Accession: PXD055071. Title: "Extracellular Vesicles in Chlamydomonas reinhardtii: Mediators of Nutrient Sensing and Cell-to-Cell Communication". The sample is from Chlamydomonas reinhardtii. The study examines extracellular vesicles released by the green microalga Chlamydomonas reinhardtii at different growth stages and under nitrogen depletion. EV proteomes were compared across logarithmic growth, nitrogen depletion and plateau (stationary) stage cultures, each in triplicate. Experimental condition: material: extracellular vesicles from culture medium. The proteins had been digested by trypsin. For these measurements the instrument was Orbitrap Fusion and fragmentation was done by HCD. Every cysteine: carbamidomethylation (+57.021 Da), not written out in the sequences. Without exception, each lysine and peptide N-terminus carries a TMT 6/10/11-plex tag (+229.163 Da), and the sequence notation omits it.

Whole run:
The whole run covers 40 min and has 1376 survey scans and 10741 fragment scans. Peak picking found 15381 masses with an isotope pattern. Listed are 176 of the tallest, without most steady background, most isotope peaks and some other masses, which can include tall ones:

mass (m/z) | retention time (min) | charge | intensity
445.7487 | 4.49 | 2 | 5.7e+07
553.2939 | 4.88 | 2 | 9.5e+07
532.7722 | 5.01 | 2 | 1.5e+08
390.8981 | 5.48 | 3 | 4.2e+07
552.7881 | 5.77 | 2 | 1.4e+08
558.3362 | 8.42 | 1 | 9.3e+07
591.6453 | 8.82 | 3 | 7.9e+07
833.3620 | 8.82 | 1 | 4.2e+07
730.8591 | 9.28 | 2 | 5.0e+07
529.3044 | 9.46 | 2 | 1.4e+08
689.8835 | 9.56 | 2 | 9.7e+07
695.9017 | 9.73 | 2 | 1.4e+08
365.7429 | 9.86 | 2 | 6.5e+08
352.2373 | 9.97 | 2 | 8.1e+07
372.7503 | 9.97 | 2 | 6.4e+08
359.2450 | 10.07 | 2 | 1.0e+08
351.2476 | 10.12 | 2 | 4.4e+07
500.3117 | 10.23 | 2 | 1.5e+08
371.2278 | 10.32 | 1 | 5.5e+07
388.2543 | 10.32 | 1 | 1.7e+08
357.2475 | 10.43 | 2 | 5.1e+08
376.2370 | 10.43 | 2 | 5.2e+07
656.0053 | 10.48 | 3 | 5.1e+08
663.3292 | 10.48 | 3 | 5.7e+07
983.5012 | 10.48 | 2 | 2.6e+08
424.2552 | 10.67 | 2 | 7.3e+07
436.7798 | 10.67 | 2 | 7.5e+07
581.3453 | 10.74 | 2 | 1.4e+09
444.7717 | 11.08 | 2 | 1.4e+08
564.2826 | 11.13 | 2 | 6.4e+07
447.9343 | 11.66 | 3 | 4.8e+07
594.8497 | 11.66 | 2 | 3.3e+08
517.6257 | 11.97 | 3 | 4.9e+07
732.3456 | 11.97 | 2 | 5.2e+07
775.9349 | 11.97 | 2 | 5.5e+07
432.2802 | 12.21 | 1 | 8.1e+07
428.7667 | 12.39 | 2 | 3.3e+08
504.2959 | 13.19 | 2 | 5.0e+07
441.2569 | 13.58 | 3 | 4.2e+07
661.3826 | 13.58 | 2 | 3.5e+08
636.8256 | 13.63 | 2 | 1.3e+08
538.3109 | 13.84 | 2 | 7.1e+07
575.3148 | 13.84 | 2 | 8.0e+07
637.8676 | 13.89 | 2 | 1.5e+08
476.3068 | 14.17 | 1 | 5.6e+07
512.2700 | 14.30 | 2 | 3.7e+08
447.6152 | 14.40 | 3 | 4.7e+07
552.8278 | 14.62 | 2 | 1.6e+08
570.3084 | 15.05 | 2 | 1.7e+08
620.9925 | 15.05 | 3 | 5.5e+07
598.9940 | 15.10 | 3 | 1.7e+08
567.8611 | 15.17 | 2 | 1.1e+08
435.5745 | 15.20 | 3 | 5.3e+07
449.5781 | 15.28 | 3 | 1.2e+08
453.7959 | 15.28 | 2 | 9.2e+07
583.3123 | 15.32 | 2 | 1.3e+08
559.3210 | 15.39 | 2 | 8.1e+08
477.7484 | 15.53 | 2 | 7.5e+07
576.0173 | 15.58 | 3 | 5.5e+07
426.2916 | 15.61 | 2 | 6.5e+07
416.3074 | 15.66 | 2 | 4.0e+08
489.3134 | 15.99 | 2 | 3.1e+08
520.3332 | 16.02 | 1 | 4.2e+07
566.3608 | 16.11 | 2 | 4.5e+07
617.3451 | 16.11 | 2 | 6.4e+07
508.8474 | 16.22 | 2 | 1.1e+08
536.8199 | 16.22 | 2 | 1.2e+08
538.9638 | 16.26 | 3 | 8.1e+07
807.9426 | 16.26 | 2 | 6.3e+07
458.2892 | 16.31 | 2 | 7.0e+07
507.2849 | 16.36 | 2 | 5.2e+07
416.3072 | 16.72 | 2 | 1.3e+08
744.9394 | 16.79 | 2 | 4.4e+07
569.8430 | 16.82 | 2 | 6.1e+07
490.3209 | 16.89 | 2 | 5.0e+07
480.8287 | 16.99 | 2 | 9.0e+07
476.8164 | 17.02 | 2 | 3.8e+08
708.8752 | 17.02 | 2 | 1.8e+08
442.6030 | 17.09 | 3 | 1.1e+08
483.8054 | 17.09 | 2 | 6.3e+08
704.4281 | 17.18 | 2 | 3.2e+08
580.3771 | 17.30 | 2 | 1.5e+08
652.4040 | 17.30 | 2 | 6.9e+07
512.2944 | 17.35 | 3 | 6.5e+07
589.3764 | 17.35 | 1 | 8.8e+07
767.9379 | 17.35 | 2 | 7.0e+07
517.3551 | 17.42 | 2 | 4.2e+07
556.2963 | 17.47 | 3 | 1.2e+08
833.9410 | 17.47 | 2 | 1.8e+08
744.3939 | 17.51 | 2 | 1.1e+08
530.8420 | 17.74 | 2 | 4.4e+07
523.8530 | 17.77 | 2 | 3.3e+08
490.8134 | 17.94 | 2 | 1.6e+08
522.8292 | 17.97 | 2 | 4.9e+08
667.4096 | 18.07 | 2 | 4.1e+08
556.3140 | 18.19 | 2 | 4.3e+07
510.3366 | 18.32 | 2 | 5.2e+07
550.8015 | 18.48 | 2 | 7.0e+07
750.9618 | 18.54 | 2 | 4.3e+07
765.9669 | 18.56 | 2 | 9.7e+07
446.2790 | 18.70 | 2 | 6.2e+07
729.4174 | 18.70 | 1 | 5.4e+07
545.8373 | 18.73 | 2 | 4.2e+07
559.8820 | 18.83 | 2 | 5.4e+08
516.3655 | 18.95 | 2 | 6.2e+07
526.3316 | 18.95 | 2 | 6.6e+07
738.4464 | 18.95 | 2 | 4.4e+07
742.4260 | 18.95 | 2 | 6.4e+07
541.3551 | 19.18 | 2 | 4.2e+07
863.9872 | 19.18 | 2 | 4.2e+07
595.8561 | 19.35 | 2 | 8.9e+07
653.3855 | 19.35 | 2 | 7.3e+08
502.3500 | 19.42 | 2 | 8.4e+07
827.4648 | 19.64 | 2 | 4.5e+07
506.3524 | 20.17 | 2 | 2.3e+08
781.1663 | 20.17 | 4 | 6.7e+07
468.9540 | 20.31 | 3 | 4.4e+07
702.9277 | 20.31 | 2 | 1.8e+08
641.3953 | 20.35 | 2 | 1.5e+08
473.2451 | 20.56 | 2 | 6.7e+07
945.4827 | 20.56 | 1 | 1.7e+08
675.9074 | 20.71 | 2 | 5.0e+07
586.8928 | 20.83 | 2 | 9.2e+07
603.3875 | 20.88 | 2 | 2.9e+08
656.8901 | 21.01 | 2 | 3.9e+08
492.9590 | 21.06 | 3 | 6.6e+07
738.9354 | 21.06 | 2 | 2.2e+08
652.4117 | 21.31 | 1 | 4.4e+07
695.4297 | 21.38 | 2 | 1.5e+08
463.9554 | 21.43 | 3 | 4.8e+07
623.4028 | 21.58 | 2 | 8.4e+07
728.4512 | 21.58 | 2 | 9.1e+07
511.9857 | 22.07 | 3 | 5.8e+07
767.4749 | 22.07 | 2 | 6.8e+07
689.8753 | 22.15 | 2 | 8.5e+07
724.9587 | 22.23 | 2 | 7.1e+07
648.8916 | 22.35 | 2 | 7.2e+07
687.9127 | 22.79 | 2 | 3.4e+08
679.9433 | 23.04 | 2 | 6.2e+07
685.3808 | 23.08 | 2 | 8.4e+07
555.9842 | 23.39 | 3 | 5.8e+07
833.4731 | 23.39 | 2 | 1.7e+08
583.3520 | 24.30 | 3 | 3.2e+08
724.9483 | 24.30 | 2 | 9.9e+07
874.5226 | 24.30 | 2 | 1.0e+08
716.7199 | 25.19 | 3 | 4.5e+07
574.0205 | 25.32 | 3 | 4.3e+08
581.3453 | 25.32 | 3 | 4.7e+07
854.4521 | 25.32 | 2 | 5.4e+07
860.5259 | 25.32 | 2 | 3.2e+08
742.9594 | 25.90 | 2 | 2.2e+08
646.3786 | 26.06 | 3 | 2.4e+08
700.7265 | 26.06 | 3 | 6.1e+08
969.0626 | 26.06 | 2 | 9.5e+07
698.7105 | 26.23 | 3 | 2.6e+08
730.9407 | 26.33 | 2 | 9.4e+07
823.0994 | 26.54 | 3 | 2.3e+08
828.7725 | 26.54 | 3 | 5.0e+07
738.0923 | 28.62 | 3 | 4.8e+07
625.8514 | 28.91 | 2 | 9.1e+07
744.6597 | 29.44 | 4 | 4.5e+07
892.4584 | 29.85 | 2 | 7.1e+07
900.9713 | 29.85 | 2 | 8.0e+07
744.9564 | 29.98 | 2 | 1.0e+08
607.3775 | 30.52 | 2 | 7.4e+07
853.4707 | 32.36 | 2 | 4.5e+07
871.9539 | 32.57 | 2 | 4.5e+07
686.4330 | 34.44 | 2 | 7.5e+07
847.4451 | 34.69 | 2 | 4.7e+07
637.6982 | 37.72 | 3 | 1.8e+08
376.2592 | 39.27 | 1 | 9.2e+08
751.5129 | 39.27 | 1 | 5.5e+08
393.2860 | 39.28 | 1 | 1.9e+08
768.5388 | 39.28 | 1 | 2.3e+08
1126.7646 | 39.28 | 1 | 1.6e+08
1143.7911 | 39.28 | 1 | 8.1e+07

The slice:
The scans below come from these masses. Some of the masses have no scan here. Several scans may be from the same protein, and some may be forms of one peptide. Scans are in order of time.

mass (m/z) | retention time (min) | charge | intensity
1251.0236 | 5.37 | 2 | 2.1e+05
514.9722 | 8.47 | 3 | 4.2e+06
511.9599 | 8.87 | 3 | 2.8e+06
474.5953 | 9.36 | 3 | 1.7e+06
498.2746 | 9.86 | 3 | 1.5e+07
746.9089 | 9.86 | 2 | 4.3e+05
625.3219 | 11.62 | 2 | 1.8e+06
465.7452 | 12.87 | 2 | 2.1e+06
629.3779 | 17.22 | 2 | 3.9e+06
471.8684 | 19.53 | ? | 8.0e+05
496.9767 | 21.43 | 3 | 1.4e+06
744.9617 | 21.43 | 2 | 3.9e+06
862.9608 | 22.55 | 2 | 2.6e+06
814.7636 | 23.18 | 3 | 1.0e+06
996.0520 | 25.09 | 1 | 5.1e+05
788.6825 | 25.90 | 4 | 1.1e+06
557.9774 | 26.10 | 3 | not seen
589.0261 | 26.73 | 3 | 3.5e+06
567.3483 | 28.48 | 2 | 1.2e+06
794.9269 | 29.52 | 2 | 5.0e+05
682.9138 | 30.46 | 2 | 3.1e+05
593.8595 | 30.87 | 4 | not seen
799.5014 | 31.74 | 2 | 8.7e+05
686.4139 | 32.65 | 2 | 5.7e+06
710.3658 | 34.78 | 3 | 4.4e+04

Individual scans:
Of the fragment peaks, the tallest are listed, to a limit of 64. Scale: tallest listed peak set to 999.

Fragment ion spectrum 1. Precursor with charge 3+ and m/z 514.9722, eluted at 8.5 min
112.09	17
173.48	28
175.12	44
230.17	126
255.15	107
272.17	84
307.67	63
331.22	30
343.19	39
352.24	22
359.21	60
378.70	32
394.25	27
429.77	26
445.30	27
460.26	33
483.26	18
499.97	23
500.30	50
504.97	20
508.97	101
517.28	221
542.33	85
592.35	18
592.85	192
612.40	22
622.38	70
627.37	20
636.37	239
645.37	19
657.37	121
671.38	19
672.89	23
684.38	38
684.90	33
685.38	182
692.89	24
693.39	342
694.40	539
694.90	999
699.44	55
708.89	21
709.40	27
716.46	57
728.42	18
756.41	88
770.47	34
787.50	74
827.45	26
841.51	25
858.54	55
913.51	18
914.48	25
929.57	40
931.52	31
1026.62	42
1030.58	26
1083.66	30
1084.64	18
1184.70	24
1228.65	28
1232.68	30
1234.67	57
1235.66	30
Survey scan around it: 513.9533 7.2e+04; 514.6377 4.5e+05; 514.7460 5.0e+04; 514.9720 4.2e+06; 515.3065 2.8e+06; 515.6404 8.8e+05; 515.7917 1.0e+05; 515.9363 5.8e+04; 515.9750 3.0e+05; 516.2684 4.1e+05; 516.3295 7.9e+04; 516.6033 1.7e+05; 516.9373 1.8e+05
Likeliest peptide: ETGPAAASKPR, firm
Fragment ions: R-NH3 immonium = 112.09, y1 = 175.12, tag ion = 230.17, y2-NH3 = 255.15, y2 = 272.17, a1 = 331.22, b1 = 359.21, y5(2+) = 394.25, y6(2+) = 429.77, int. SK = 445.30, b2 = 460.26, parent-H2O(3+) = 508.97, b3 = 517.28, y9(2+) = 542.33, y10(2+) = 592.85, y3-NH3 = 612.40, b9-H2O(2+) = 627.37, b9(2+) = 636.37, b10(2+) = 684.90, b5 = 685.38, y4-NH3 = 699.44, y4 = 716.46, a6 = 728.42, b6 = 756.41, y5-NH3 = 770.47, y5 = 787.50, b7 = 827.45, y6-NH3 = 841.51, y6 = 858.54, b8 = 914.48, y7 = 929.57, y8 = 1026.62, y9 = 1083.66, y10 = 1184.70

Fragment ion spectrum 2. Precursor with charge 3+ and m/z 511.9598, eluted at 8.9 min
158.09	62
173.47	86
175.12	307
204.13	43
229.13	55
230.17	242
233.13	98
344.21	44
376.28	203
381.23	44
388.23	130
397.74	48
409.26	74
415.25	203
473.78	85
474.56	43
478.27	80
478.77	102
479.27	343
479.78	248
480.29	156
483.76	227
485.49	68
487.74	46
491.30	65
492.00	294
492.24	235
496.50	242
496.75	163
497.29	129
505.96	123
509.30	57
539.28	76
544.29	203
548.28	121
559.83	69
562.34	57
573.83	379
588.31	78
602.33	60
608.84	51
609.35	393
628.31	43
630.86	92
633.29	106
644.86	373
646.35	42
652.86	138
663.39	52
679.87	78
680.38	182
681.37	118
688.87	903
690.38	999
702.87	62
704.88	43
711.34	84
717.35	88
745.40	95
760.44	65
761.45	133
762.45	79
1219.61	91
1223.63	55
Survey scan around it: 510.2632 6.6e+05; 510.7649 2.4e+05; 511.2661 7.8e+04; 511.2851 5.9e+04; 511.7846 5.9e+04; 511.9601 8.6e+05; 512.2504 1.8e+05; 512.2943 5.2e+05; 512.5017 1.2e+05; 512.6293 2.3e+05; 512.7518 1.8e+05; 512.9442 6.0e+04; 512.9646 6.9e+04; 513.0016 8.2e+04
Likeliest peptide: TKEEAEAAAR, firm
Fragment ions: y1-NH3 = 158.09, y1 = 175.12, y2-NH3 = 229.13, tag ion = 230.17, y4 = 388.23, b3(2+) = 409.26, b4(2+) = 473.78, parent-H2O(3+) = 505.96, b5(2+) = 509.30, b6(2+) = 573.83, y6 = 588.31, y9(2+) = 602.33, b7(2+) = 609.35, b8(2+) = 644.86, b9(2+) = 680.38, y7 = 717.35

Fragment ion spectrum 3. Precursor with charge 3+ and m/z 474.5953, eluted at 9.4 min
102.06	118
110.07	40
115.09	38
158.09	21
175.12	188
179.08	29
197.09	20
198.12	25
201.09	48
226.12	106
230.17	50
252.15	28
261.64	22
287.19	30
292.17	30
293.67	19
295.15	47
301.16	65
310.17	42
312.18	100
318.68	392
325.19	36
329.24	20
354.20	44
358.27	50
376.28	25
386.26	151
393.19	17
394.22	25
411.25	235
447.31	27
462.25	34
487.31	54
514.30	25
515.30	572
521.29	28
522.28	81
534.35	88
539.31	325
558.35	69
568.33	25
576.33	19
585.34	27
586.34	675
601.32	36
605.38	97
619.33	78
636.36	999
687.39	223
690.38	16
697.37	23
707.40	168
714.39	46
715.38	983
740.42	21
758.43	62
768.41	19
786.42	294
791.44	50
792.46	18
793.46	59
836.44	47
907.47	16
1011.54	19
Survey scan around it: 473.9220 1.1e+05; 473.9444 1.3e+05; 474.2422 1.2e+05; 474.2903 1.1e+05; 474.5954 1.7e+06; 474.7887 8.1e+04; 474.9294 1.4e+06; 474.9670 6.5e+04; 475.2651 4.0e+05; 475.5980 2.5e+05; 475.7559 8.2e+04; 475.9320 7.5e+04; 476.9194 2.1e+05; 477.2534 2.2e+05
Likeliest peptide: GVEAEAPQVHR, firm
Fragment ions: E immonium = 102.06, H immonium = 110.07, y1-NH3 = 158.09, y1 = 175.12, int. PQ-CO = 198.12, int. EA = 201.09, int. PQ = 226.12, tag ion = 230.17, y4-NH3(2+) = 261.64, b1 = 287.19, y2-NH3 = 295.15, y5-NH3(2+) = 310.17, y2 = 312.18, y5(2+) = 318.68, int. PQV = 325.19, y6(2+) = 354.20, a2 = 358.27, b2 = 386.26, y3-NH3 = 394.22, y3 = 411.25, int. PQVH = 462.25, a3 = 487.31, b3 = 515.30, y4-H2O = 521.29, y4-NH3 = 522.28, y4 = 539.31, a4 = 558.35, b4-H2O = 568.33, b4 = 586.34, y5-NH3 = 619.33, y5 = 636.36, a5 = 687.39, b5-H2O = 697.37, y6 = 707.40, b5 = 715.38, a6 = 758.43, b6-H2O = 768.41, b6 = 786.42, y7 = 836.44, y8 = 907.47, b8 = 1011.54

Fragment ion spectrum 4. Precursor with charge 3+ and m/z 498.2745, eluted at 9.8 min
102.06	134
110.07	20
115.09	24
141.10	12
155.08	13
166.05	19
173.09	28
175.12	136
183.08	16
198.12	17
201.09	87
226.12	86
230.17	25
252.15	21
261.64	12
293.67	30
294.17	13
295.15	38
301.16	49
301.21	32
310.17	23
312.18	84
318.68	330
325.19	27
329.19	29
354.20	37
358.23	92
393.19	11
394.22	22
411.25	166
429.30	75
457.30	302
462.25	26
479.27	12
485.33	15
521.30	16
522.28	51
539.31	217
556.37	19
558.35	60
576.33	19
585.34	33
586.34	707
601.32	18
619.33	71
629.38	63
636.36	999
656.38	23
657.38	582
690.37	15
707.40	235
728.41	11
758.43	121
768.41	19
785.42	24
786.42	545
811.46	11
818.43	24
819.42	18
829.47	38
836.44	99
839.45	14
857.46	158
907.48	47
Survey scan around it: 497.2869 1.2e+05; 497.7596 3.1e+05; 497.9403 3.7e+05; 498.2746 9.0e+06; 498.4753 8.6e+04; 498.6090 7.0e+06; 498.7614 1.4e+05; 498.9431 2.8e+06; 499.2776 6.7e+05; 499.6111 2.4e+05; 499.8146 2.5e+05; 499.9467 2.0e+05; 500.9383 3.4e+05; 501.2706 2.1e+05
Against scan 3, this peptide measures about 71.04 Da heavier. Shared peaks include scan 3's y3, y4, y5, y5(2+), y6, y6(2+), y7 and y8. Moved by the same mass: that scan's b1 to 358.23 (b2 here), b2 to 457.30 (b3 here), b3 to 586.34 (b4 here), b4 to 657.38 (b5 here), b5 to 786.42 (b6 here).
Likeliest peptide: AGVEAEAPQVHR, firm
Fragment ions: E immonium = 102.06, H immonium = 110.07, int. EA-CO = 173.09, y1 = 175.12, int. EA-H2O = 183.08, int. PQ-CO = 198.12, int. EA = 201.09, int. PQ = 226.12, tag ion = 230.17, y4-NH3(2+) = 261.64, y2-NH3 = 295.15, b1 = 301.21, y5-NH3(2+) = 310.17, y2 = 312.18, y5(2+) = 318.68, int. PQV = 325.19, y6(2+) = 354.20, b2 = 358.23, y3-NH3 = 394.22, y3 = 411.25, a3 = 429.30, b3 = 457.30, int. PQVH = 462.25, y4-H2O = 521.30, y4-NH3 = 522.28, y4 = 539.31, a4 = 558.35, b4 = 586.34, y5-NH3 = 619.33, a5 = 629.38, y5 = 636.36, b5 = 657.38, y6-NH3 = 690.37, y6 = 707.40, a6 = 758.43, b6-H2O = 768.41, b6 = 786.42, y7-H2O = 818.43, y7-NH3 = 819.42, a7 = 829.47, y7 = 836.44, b7-H2O = 839.45, b7 = 857.46, y8 = 907.48

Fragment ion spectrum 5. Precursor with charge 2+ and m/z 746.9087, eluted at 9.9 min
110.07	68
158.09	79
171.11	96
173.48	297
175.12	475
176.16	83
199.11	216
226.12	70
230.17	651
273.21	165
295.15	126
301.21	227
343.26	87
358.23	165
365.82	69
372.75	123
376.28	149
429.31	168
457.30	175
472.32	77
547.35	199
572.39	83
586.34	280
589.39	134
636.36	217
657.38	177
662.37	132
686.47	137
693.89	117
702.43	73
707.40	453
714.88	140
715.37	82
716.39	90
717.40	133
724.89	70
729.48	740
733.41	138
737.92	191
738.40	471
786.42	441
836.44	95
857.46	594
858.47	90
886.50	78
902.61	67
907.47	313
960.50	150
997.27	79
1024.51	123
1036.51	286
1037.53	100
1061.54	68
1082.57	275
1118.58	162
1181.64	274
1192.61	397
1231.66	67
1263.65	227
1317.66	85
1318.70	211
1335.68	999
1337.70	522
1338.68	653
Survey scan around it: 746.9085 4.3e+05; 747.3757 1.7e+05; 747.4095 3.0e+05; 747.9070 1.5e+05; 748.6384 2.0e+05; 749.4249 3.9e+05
Same neutral mass as scan 4, in a different charge state and at about the same time. Shared peaks include scan 4's b5, b6, b7, y1, y5, y6, y7 and y8.
Likeliest peptide: AGVEAEAPQVHR, firm
Fragment ions: H immonium = 110.07, y1-NH3 = 158.09, y1 = 175.12, int. PQ = 226.12, tag ion = 230.17, a1 = 273.21, y2-NH3 = 295.15, b1 = 301.21, b2 = 358.23, a3 = 429.31, b3 = 457.30, b4 = 586.34, y5 = 636.36, b5 = 657.38, y6 = 707.40, parent-NH3(2+) = 738.40, b6 = 786.42, y7 = 836.44, b7 = 857.46, y8 = 907.47, y9 = 1036.51, b9 = 1082.57, y10-NH3 = 1118.58, b10 = 1181.64, y11 = 1192.61, b11 = 1318.70

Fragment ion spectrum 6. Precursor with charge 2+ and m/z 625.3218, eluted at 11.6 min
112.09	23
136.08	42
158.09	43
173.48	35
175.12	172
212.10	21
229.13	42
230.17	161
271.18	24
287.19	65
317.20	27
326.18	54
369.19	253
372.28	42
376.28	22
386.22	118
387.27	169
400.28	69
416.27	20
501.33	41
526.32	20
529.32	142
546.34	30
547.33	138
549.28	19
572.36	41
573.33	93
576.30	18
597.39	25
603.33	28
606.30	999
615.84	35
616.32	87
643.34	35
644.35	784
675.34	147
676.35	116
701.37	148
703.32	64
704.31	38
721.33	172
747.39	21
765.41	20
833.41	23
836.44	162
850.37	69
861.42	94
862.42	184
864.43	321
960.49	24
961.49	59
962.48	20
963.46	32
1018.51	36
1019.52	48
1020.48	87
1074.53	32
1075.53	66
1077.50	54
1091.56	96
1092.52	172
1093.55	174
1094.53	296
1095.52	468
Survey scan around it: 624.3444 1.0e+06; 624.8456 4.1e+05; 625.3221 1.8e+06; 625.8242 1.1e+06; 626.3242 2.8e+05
Likeliest peptide: GLEN[Deamidated]GYPGGR, firm
Fragment ions: R-NH3 immonium = 112.09, Y immonium = 136.08, y1-NH3 = 158.09, y1 = 175.12, int. PGG = 212.10, tag ion = 230.17, b1 = 287.19, y4-NH3 = 369.19, a2 = 372.28, y4 = 386.22, b2 = 400.28, a3 = 501.33, b3 = 529.32, y5 = 549.28, y6 = 606.30, parent-H2O(2+) = 616.32, b4 = 644.35, b5 = 701.37, y7 = 721.33, a6 = 836.44, y8 = 850.37, b6 = 864.43, b7 = 961.49, y9 = 963.46, b8 = 1018.51, b9 = 1075.53

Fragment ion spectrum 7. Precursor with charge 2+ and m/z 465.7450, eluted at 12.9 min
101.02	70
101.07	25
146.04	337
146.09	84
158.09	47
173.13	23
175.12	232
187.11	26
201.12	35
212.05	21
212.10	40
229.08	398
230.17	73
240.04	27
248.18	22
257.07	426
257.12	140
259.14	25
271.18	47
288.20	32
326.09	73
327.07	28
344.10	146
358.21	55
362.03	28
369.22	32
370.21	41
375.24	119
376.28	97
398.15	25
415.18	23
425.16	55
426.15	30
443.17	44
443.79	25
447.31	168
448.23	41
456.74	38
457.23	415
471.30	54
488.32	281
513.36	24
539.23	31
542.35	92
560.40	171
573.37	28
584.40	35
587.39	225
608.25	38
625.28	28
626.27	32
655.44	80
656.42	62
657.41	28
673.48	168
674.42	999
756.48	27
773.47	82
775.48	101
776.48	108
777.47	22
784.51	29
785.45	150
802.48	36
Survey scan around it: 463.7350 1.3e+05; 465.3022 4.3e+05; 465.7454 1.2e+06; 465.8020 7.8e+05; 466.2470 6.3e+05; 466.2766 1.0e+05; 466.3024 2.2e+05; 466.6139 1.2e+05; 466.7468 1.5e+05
Likeliest peptide: unknown

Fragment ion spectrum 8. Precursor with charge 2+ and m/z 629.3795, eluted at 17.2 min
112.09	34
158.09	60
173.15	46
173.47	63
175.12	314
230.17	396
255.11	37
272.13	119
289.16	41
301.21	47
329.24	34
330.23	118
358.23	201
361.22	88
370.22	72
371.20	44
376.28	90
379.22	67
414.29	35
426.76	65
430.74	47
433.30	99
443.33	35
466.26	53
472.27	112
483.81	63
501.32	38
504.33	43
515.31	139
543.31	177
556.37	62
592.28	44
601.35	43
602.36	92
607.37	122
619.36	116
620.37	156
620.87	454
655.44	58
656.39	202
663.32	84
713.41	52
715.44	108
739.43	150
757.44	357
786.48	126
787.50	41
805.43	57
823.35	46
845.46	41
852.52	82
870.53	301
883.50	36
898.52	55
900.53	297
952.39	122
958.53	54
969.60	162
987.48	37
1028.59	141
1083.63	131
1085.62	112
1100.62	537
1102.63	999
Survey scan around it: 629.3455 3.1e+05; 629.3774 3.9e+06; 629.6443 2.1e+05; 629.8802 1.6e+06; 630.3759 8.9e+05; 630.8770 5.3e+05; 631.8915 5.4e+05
Likeliest peptide: QNALTLVNR, firm
Fragment ions: R-NH3 immonium = 112.09, y1-NH3 = 158.09, y1 = 175.12, tag ion = 230.17, y2-NH3 = 272.13, y2 = 289.16, a1 = 330.23, b1 = 358.23, y3-H2O = 370.22, y3-NH3 = 371.20, b2 = 472.27, y4 = 501.32, b3 = 543.31, y5 = 602.36, parent-H2O(2+) = 620.37, parent-NH3(2+) = 620.87, b4 = 656.39, y6 = 715.44, b5-H2O = 739.43, b5 = 757.44, y7 = 786.48, b6-H2O = 852.52, b6 = 870.53, y8-NH3 = 883.50, y8 = 900.53, b7 = 969.60, b8 = 1083.63

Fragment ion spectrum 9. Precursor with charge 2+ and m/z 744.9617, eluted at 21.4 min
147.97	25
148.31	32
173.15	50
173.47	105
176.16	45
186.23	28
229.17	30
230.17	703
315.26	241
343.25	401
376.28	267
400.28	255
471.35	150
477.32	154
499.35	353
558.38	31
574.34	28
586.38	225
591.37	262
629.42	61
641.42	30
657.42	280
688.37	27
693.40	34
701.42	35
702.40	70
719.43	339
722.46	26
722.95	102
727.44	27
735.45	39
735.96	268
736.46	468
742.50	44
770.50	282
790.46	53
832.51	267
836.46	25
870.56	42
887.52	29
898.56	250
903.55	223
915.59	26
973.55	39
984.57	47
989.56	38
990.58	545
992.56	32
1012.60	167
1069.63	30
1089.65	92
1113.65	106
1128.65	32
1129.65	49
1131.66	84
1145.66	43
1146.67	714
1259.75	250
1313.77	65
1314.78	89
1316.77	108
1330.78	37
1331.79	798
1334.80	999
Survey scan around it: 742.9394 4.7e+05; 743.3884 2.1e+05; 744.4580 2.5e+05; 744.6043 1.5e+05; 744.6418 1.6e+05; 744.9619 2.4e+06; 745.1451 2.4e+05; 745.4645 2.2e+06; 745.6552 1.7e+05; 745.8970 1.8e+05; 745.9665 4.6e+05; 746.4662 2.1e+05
Likeliest peptide: IGVSALQNTK, firm
Fragment ions: tag ion = 230.17, a1 = 315.26, b1 = 343.25, y1 = 376.28, b2 = 400.28, a3 = 471.35, y2 = 477.32, b3 = 499.35, a4 = 558.38, y3-NH3 = 574.34, b4 = 586.38, y3 = 591.37, a5 = 629.42, b5 = 657.42, y4-H2O = 701.42, y4-NH3 = 702.40, y4 = 719.43, parent-H2O(2+) = 735.96, parent-NH3(2+) = 736.46, a6 = 742.50, b6 = 770.50, y5 = 832.51, a7 = 870.56, b7 = 898.56, y6 = 903.55, y7-NH3 = 973.55, y7 = 990.58, b8 = 1012.60, y8 = 1089.65, b9 = 1113.65, y9-NH3 = 1129.65, y9 = 1146.67

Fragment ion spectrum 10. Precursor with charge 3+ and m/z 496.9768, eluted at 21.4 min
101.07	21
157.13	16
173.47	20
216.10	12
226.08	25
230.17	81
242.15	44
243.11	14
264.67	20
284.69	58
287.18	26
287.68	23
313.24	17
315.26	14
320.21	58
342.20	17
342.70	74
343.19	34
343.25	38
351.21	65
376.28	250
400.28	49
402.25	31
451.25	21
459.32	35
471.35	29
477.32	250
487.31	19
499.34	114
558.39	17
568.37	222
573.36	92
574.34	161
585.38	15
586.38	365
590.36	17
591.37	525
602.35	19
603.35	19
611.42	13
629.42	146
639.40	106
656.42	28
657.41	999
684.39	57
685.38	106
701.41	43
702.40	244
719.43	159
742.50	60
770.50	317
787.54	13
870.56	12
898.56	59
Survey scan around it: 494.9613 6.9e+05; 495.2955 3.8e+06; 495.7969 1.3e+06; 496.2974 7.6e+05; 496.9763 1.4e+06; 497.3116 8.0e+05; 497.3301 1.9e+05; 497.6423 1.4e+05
Same neutral mass as scan 9, at another charge and at about the same time. The peaks in common include scan 9's b4, b5, b6, b7, y1, y2, y3 and y4.
Likeliest peptide: IGVSALQNTK, firm
Fragment ions: Q immonium = 101.07, int. NT = 216.10, tag ion = 230.17, int. LQ = 242.15, int. QN = 243.11, y3-H2O(2+) = 287.18, y3-NH3(2+) = 287.68, a1 = 315.26, b1 = 343.25, y4-H2O(2+) = 351.21, y1 = 376.28, b2 = 400.28, y2-H2O = 459.32, a3 = 471.35, y2 = 477.32, b3 = 499.34, b4-H2O = 568.37, y3-H2O = 573.36, y3-NH3 = 574.34, b4 = 586.38, y3 = 591.37, a5 = 629.42, b5-H2O = 639.40, b5 = 657.41, y4-H2O = 701.41, y4-NH3 = 702.40, y4 = 719.43, a6 = 742.50, b6 = 770.50, a7 = 870.56, b7 = 898.56

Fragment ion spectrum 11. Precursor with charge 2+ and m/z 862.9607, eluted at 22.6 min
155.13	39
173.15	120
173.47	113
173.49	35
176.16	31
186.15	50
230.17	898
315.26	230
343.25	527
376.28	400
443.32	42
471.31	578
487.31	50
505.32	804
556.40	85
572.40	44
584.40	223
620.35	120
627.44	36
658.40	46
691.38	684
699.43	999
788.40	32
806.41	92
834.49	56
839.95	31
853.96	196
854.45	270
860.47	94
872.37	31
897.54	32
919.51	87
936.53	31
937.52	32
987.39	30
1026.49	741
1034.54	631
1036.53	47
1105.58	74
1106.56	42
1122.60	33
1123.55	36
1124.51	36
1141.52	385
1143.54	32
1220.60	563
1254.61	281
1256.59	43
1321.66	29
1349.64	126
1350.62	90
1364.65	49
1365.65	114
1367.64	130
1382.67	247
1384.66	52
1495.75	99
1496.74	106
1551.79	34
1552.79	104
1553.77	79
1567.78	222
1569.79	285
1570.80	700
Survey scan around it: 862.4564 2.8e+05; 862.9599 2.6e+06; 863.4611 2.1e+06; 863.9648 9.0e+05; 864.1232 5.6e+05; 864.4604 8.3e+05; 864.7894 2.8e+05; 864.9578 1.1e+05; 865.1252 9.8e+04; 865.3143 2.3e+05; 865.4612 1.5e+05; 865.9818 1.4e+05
Likeliest peptide: LQLDYGDADEK, firm
Fragment ions: tag ion = 230.17, a1 = 315.26, b1 = 343.25, y1 = 376.28, a2 = 443.32, b2 = 471.31, y2-H2O = 487.31, y2 = 505.32, a3 = 556.40, b3 = 584.40, y3 = 620.35, y4 = 691.38, b4 = 699.43, y5-H2O = 788.40, y5 = 806.41, parent-H2O(2+) = 853.96, parent-NH3(2+) = 854.45, b6 = 919.51, y7 = 1026.49, b7 = 1034.54, b8 = 1105.58, y8 = 1141.52, b9 = 1220.60, y9 = 1254.61, a10 = 1321.66, b10 = 1349.64, y10-H2O = 1364.65, y10-NH3 = 1365.65, y10 = 1382.67

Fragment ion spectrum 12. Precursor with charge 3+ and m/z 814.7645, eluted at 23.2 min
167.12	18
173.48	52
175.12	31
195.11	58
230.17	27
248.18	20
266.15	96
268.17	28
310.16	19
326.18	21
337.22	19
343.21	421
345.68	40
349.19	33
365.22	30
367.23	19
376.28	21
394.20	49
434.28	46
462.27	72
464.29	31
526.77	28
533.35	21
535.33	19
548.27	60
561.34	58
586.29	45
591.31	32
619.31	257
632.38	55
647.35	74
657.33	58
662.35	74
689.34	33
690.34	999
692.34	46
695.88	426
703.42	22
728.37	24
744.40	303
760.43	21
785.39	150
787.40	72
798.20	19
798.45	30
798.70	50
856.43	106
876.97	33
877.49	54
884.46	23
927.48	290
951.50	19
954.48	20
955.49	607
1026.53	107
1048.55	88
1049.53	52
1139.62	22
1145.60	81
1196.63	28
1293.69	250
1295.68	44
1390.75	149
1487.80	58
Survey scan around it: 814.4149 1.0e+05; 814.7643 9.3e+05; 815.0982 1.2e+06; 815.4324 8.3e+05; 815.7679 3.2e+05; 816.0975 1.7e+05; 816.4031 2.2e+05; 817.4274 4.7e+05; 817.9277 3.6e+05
Likeliest peptide: SCAAAPPAPPPGLVAAGAAGADPAR, firm
Fragment ions: int. PP-CO = 167.12, y1 = 175.12, int. PP = 195.11, tag ion = 230.17, int. APP = 266.15, int. PGL = 268.17, y3-NH3 = 326.18, y3 = 343.21, int. PPPG = 349.19, int. PPGL = 365.22, int. PGLV = 367.23, int. PPPGL = 462.27, int. PPGLV = 464.29, int. PPGLVA = 535.33, b3 = 548.27, int. PPPGLV = 561.34, y6 = 586.29, a4 = 591.31, b4 = 619.31, y15(2+) = 647.35, y7 = 657.33, a5 = 662.35, b5 = 690.34, y16(2+) = 695.88, y8 = 728.37, y17(2+) = 744.40, y9 = 785.39, b6 = 787.40, y10 = 856.43, y20(2+) = 876.97, b7 = 884.46, y11 = 927.48, b8 = 955.49, y12 = 1026.53, y13 = 1139.62, y14 = 1196.63, y15 = 1293.69, y16 = 1390.75, y17 = 1487.80

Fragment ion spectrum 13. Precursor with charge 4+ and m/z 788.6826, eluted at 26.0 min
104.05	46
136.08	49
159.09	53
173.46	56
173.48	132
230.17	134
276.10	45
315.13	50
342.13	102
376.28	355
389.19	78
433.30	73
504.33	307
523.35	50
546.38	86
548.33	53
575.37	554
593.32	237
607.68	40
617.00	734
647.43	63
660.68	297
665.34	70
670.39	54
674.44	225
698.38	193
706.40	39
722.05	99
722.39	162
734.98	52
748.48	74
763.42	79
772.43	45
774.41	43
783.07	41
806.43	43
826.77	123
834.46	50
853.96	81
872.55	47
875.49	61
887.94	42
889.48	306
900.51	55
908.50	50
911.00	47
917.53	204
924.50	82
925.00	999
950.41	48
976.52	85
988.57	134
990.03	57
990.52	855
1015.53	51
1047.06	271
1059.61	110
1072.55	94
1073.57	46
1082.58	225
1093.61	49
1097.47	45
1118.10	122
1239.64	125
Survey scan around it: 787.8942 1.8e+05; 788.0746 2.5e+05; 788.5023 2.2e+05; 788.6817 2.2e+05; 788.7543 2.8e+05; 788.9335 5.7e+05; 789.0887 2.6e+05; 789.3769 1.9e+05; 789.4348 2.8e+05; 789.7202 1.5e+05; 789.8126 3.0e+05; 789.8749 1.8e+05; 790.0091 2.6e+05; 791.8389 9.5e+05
Likeliest peptide: VKADRDESSPYAAMLAAQDVAQK, firm
Fragment ions: M immonium = 104.05, Y immonium = 136.08, tag ion = 230.17, int. AQD = 315.13, y1 = 376.28, y2 = 504.33, y3 = 575.37, b12(3+) = 593.32, b13(3+) = 617.00, b14(3+) = 660.68, y4 = 674.44, b15(3+) = 698.38, b16(3+) = 722.05, b10-H2O(2+) = 763.42, b10(2+) = 772.43, b19(3+) = 826.77, b11(2+) = 853.96, b12(2+) = 889.48, y6-NH3 = 900.51, y6 = 917.53, b13(2+) = 925.00, y7 = 988.57, b14(2+) = 990.52, b15(2+) = 1047.06, y8 = 1059.61, b16-H2O(2+) = 1073.57, b16(2+) = 1082.58, b17(2+) = 1118.10, b19(2+) = 1239.64

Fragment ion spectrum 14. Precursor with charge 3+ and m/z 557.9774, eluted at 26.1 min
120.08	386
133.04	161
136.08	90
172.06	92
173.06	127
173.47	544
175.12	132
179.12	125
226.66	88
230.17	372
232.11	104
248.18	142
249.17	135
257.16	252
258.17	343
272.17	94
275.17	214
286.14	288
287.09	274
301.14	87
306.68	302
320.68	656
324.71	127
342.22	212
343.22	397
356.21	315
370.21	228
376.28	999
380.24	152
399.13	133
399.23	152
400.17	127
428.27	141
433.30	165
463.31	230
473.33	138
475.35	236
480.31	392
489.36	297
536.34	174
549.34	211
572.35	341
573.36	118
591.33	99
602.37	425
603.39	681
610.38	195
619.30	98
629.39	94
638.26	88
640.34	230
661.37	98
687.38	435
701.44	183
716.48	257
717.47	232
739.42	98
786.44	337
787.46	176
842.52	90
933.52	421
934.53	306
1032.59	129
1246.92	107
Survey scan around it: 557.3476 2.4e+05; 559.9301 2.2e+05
Likeliest peptide: LHCVFVDNGLLR, firm
Fragment ions: F immonium = 120.08, C(cam) immonium = 133.04, y1 = 175.12, tag ion = 230.17, b3(2+) = 320.68, b4(2+) = 370.21, b2 = 480.31, y5 = 572.35, b3 = 640.34, y6 = 687.38, b4 = 739.42, y7 = 786.44, y8 = 933.52, y9 = 1032.59

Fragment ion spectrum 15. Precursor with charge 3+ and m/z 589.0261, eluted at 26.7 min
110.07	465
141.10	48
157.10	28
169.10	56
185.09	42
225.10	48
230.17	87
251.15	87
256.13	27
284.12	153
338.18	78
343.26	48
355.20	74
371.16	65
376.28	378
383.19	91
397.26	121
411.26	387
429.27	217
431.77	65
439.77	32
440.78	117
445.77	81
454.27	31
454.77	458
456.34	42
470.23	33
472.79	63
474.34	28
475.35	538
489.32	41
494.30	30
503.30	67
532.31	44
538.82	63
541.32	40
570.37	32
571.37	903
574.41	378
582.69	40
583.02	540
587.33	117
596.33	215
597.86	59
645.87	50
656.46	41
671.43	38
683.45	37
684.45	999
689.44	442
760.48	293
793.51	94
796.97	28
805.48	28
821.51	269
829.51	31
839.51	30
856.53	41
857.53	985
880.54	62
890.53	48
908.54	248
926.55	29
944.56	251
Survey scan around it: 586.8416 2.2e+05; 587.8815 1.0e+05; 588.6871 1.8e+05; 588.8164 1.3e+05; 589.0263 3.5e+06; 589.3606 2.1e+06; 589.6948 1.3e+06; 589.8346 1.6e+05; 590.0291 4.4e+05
Likeliest peptide: LIDLHSPADVVK, firm
Fragment ions: H immonium = 110.07, int. PA-CO = 141.10, int. SP-CO = 157.10, int. PA = 169.10, int. SP = 185.09, int. HS = 225.10, tag ion = 230.17, int. LH = 251.15, int. SPA = 256.13, int. PAD = 284.12, int. LHS = 338.18, b1 = 343.26, int. SPAD = 371.16, y1 = 376.28, int. PADV = 383.19, b5(2+) = 411.26, y6(2+) = 429.27, b6-H2O(2+) = 445.77, b6(2+) = 454.77, b2 = 456.34, y7(2+) = 472.79, y2 = 475.35, b7-H2O(2+) = 494.30, b7(2+) = 503.30, y8-H2O(2+) = 532.31, b8(2+) = 538.82, y8(2+) = 541.32, b3 = 571.37, y3 = 574.41, parent-H2O(3+) = 583.02, b9-H2O(2+) = 587.33, b9(2+) = 596.33, y9(2+) = 597.86, b10(2+) = 645.87, a4 = 656.46, y4-H2O = 671.43, b4 = 684.45, y4 = 689.44, y5 = 760.48, a5 = 793.51, b5 = 821.51, y6-H2O = 839.51, y6 = 857.53, a6 = 880.54, b6-H2O = 890.53, b6 = 908.54, y7-H2O = 926.55, y7 = 944.56

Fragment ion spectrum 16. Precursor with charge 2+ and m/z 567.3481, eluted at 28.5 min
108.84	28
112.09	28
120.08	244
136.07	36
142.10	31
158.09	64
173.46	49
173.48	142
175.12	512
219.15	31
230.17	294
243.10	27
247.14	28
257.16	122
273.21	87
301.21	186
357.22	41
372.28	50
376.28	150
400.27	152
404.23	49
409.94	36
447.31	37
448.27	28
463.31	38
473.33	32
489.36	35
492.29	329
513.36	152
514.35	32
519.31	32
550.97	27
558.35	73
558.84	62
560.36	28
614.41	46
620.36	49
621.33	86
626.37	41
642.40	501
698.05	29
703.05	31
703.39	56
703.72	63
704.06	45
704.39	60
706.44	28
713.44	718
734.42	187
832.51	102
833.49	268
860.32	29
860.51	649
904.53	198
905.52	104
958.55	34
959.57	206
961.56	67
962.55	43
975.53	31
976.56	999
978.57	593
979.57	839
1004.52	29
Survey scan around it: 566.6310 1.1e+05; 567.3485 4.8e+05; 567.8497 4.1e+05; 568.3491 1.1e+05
Likeliest peptide: AVLEAFVR, firm
Fragment ions: R-NH3 immonium = 112.09, F immonium = 120.08, y1-NH3 = 158.09, y1 = 175.12, int. FV-CO = 219.15, tag ion = 230.17, int. FV = 247.14, y2-NH3 = 257.16, a1 = 273.21, b1 = 301.21, a2 = 372.28, b2 = 400.27, y3-NH3 = 404.23, y4 = 492.29, b3 = 513.36, parent-H2O(2+) = 558.35, parent-NH3(2+) = 558.84, a4 = 614.41, y5 = 621.33, b4 = 642.40, b5 = 713.44, y6 = 734.42, a6 = 832.51, y7 = 833.49, b6 = 860.51, b7 = 959.57

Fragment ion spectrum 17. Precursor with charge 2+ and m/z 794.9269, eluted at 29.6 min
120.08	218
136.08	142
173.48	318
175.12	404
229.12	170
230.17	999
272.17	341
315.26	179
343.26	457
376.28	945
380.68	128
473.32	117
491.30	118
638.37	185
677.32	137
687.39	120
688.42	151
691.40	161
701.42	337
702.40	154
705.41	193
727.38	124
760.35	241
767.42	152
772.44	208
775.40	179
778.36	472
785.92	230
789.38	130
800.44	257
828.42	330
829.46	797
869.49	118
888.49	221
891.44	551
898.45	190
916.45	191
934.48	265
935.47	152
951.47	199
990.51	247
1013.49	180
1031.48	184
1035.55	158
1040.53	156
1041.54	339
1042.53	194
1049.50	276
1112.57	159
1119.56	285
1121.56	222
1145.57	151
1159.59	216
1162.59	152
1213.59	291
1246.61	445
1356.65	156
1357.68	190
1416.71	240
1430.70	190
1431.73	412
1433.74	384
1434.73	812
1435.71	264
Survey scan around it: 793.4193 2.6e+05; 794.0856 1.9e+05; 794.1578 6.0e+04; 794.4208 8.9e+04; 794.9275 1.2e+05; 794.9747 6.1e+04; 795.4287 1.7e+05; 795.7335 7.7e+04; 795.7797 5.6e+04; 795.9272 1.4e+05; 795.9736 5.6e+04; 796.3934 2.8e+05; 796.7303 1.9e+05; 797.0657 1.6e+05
Likeliest peptide: ISGGFMEFDK, firm
Fragment ions: F immonium = 120.08, tag ion = 230.17, a1 = 315.26, b1 = 343.26, y1 = 376.28, y2 = 491.30, y3 = 638.37, b5 = 691.40, y4 = 767.42, parent-H2O(2+) = 785.92, y5 = 898.45, b7 = 951.47, y8 = 1159.59, b9 = 1213.59, y9 = 1246.61

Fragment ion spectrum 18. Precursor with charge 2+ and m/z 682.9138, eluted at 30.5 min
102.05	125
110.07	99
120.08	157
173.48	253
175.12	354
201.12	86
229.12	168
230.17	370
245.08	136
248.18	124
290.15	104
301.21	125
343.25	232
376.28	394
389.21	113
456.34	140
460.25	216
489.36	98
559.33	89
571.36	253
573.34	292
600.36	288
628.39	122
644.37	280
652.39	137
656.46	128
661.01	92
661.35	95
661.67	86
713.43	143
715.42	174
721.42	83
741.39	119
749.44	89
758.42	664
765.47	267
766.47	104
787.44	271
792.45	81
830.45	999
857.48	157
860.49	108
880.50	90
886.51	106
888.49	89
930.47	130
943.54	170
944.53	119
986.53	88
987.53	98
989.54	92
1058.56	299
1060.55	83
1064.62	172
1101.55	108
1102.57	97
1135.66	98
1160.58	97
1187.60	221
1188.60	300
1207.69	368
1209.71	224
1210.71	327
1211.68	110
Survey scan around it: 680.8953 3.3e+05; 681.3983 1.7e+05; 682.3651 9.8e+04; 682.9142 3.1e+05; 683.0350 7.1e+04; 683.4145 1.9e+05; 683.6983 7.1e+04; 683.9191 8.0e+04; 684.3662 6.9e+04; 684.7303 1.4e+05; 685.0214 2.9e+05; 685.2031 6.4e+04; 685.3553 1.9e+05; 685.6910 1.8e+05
Likeliest peptide: AALDLFEK, firm
Fragment ions: E immonium = 102.05, F immonium = 120.08, tag ion = 230.17, b1 = 301.21, y1 = 376.28, b4 = 600.36, y3 = 652.39, y4 = 765.47, y5 = 880.50, b7 = 989.54, y7 = 1064.62

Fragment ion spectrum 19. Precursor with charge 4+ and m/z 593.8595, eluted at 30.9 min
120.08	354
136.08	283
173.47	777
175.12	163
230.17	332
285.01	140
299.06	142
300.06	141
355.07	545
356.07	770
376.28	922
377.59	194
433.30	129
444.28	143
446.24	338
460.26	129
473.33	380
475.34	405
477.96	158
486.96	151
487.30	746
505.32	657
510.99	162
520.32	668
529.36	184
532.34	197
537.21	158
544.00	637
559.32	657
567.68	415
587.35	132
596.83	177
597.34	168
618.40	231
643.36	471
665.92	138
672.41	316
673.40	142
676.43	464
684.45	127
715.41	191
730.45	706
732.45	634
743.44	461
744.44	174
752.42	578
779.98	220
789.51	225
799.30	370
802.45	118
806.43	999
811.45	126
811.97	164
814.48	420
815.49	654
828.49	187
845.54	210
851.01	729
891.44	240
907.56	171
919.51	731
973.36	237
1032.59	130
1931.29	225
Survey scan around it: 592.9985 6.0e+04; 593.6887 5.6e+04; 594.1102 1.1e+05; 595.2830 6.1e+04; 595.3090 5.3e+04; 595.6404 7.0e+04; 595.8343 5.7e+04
Likeliest peptide: KKADAEEVAALIEAAR, firm
Fragment ions: y1 = 175.12, tag ion = 230.17, b4(3+) = 377.59, b6(3+) = 444.28, y4 = 446.24, b7(3+) = 487.30, b8(3+) = 520.32, b9(3+) = 544.00, y5 = 559.32, b10(3+) = 567.68, b6(2+) = 665.92, y6 = 672.41, b7(2+) = 730.45, y7 = 743.44, b8(2+) = 779.98, y8 = 814.48, b9(2+) = 815.49, b10(2+) = 851.01, b11(2+) = 907.56

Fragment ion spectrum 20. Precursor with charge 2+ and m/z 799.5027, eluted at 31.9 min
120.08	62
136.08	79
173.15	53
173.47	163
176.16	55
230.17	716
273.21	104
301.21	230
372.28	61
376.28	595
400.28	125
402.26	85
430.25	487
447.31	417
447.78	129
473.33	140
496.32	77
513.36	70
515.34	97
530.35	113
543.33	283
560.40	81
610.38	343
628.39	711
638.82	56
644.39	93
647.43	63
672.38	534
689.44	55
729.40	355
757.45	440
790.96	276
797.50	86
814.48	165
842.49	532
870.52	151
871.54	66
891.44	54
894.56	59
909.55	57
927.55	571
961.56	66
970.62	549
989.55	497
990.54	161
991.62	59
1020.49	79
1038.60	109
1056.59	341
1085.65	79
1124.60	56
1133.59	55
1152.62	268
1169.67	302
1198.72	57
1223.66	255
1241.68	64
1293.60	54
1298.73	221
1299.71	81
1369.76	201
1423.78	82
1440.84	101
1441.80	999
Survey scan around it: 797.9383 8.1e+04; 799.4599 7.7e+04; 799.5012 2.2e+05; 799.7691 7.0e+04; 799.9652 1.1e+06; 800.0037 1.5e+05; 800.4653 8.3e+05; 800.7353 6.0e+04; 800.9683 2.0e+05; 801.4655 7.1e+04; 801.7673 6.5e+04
Likeliest peptide: GILDPALEIAK, firm
Fragment ions: tag ion = 230.17, a2 = 372.28, y1 = 376.28, b2 = 400.28, y2 = 447.31, b3 = 513.36, y8(2+) = 543.33, y3 = 560.40, b4-H2O = 610.38, b4 = 628.39, y4 = 689.44, b7 = 909.55, y7 = 970.62, b8 = 1038.60, y8 = 1085.65, y9 = 1198.72

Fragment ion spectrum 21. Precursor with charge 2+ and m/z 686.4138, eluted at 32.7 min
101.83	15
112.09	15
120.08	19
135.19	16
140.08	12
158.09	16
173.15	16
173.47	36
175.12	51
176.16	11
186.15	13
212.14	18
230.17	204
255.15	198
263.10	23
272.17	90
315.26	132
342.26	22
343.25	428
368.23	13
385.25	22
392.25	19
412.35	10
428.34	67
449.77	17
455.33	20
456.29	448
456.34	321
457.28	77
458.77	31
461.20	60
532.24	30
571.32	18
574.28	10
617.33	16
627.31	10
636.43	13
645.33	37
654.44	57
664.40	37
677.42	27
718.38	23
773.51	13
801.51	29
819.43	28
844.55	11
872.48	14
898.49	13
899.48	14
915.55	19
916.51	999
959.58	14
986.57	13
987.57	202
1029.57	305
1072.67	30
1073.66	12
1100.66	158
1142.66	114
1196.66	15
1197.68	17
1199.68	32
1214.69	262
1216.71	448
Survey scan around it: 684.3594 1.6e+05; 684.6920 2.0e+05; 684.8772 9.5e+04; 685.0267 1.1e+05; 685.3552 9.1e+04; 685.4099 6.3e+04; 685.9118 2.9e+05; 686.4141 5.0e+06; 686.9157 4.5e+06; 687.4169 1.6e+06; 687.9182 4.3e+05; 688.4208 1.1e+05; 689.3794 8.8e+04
Likeliest peptide: LLPTFDALPR, firm
Fragment ions: R-NH3 immonium = 112.09, F immonium = 120.08, y1-NH3 = 158.09, y1 = 175.12, tag ion = 230.17, y2-NH3 = 255.15, int. FD = 263.10, y2 = 272.17, a1 = 315.26, b1 = 343.25, y3-NH3 = 368.23, y3 = 385.25, a2 = 428.34, y4 = 456.29, b2 = 456.34, int. PTFD = 461.20, int. PTFDA = 532.24, y5 = 571.32, b4-H2O = 636.43, int. PTFDAL = 645.33, b4 = 654.44, parent-H2O(2+) = 677.42, y6 = 718.38, a5 = 773.51, b5 = 801.51, y7 = 819.43, y8-H2O = 898.49, y8-NH3 = 899.48, a7 = 959.58, b7 = 987.57, y9 = 1029.57, b8 = 1100.66

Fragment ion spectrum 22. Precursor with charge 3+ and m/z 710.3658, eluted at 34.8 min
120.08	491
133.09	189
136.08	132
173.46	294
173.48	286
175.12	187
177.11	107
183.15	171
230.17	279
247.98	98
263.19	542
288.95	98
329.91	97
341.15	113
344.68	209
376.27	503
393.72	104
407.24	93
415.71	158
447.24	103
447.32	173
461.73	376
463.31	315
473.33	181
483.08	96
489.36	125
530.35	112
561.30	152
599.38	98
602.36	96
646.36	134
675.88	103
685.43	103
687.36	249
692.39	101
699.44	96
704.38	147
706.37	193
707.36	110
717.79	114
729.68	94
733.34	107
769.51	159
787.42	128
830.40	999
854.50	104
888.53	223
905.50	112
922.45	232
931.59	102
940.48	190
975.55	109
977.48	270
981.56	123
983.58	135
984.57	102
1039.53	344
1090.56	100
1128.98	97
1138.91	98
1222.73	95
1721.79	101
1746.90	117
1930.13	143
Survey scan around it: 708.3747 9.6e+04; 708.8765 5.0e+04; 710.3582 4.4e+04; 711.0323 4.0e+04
Likeliest peptide: ELSM[Oxidation]FSVLFPGDASLDR, firm
Fragment ions: F immonium = 120.08, y1 = 175.12, tag ion = 230.17, int. PGDA = 341.15, y8(2+) = 415.71, y5 = 561.30, b4 = 706.37, y7 = 733.34, y8 = 830.40, b6-H2O = 922.45, b6 = 940.48, y9 = 977.48, b7 = 1039.53, y10 = 1090.56

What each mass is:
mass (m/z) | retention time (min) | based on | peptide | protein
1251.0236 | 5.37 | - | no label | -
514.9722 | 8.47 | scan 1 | ETGPAAASKPR | WW domain-containing protein (A0A2K3D995)
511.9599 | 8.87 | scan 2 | TKEEAEAAAR | valine--tRNA ligase (A0A2K3D577)
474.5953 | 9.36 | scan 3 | GVEAEAPQVHR | Small ribosomal subunit protein uS10 domain-containing protein (A0A2K3CTK0)
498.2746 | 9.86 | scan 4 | AGVEAEAPQVHR | Small ribosomal subunit protein uS10 domain-containing protein (A0A2K3CTK0)
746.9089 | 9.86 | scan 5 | AGVEAEAPQVHR | Small ribosomal subunit protein uS10 domain-containing protein (A0A2K3CTK0)
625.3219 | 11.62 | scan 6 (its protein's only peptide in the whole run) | GLEN[Deamidated]GYPGGR | LhcI-7 (rests on one peptide)
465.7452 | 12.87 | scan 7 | no label | -
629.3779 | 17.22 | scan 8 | QNALTLVNR | Uncharacterized protein (A0A2K3DTS5)
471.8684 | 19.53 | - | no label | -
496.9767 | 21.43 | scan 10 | IGVSALQNTK | Ribosomal protein (A8I8Z4)
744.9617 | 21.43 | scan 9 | IGVSALQNTK | Ribosomal protein (A8I8Z4)
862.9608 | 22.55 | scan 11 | LQLDYGDADEK | WW domain-containing protein (A0A2K3D995)
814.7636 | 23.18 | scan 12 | SCAAAPPAPPPGLVAAGAAGADPAR | Uncharacterized protein (A0A2K3DTS5)
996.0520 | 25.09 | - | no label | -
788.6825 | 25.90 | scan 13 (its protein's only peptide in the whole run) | VKADRDESSPYAAMLAAQDVAQK | RPS14 (rests on one peptide)
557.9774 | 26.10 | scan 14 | LHCVFVDNGLLR | GMP synthase [glutamine-hydrolyzing] (Q84UB2)
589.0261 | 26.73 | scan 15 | LIDLHSPADVVK | Small ribosomal subunit protein uS10 domain-containing protein (A0A2K3CTK0)
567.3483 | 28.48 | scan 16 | AVLEAFVR | valine--tRNA ligase (A0A2K3D577)
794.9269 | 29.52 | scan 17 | ISGGFMEFDK | Ribosomal protein (A8I8Z4)
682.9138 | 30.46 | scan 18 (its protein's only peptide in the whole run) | AALDLFEK | MEKHLA domain-containing protein (A0A2K3DY23) (rests on one peptide)
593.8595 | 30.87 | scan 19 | KKADAEEVAALIEAAR | valine--tRNA ligase (A0A2K3D577)
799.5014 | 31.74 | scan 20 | GILDPALEIAK | valine--tRNA ligase (A0A2K3D577)
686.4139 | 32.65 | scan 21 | LLPTFDALPR | Uncharacterized protein (A0A2K3DTS5)
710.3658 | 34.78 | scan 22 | ELSM[Oxidation]FSVLFPGDASLDR | GMP synthase [glutamine-hydrolyzing] (Q84UB2)

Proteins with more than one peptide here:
- Scans 1 and 11: 2 peptides of WW domain-containing protein (CHLRE_10g421950v5, A0A2K3D995). These scans cover residues 255-265 and 664-674 of its 755 residues.
- Scans 2, 16, 19 and 20: 4 peptides of valine--tRNA ligase (CHLRE_12g537100v5, A0A2K3D577). These scans cover residues 296-311, 476-483, 785-794 and 1226-1236 of its 1299 residues.
- Scans 3, 4, 5 and 15: 3 peptides of Small ribosomal subunit protein uS10 domain-containing protein (CHLRE_16g660150v5, A0A2K3CTK0). These scans cover residues 10-21 and 90-101 of its 121 residues.
- Scans 8, 12 and 21: 3 peptides of Uncharacterized protein (CHLRE_04g215250v5, A0A2K3DTS5). These scans cover residues 66-74, 256-265 and 1464-1488 of its 2462 residues.
- Scans 9, 10 and 17: 2 peptides of Ribosomal protein (CHLRE_02g088900v5, A8I8Z4). These scans cover residues 164-173 and 284-293 of its 297 residues.
- Scans 14 and 22: 2 peptides of GMP synthase [glutamine-hydrolyzing] (CHLRE_02g092900v5, Q84UB2). These scans cover residues 31-47 and 256-267 of its 535 residues.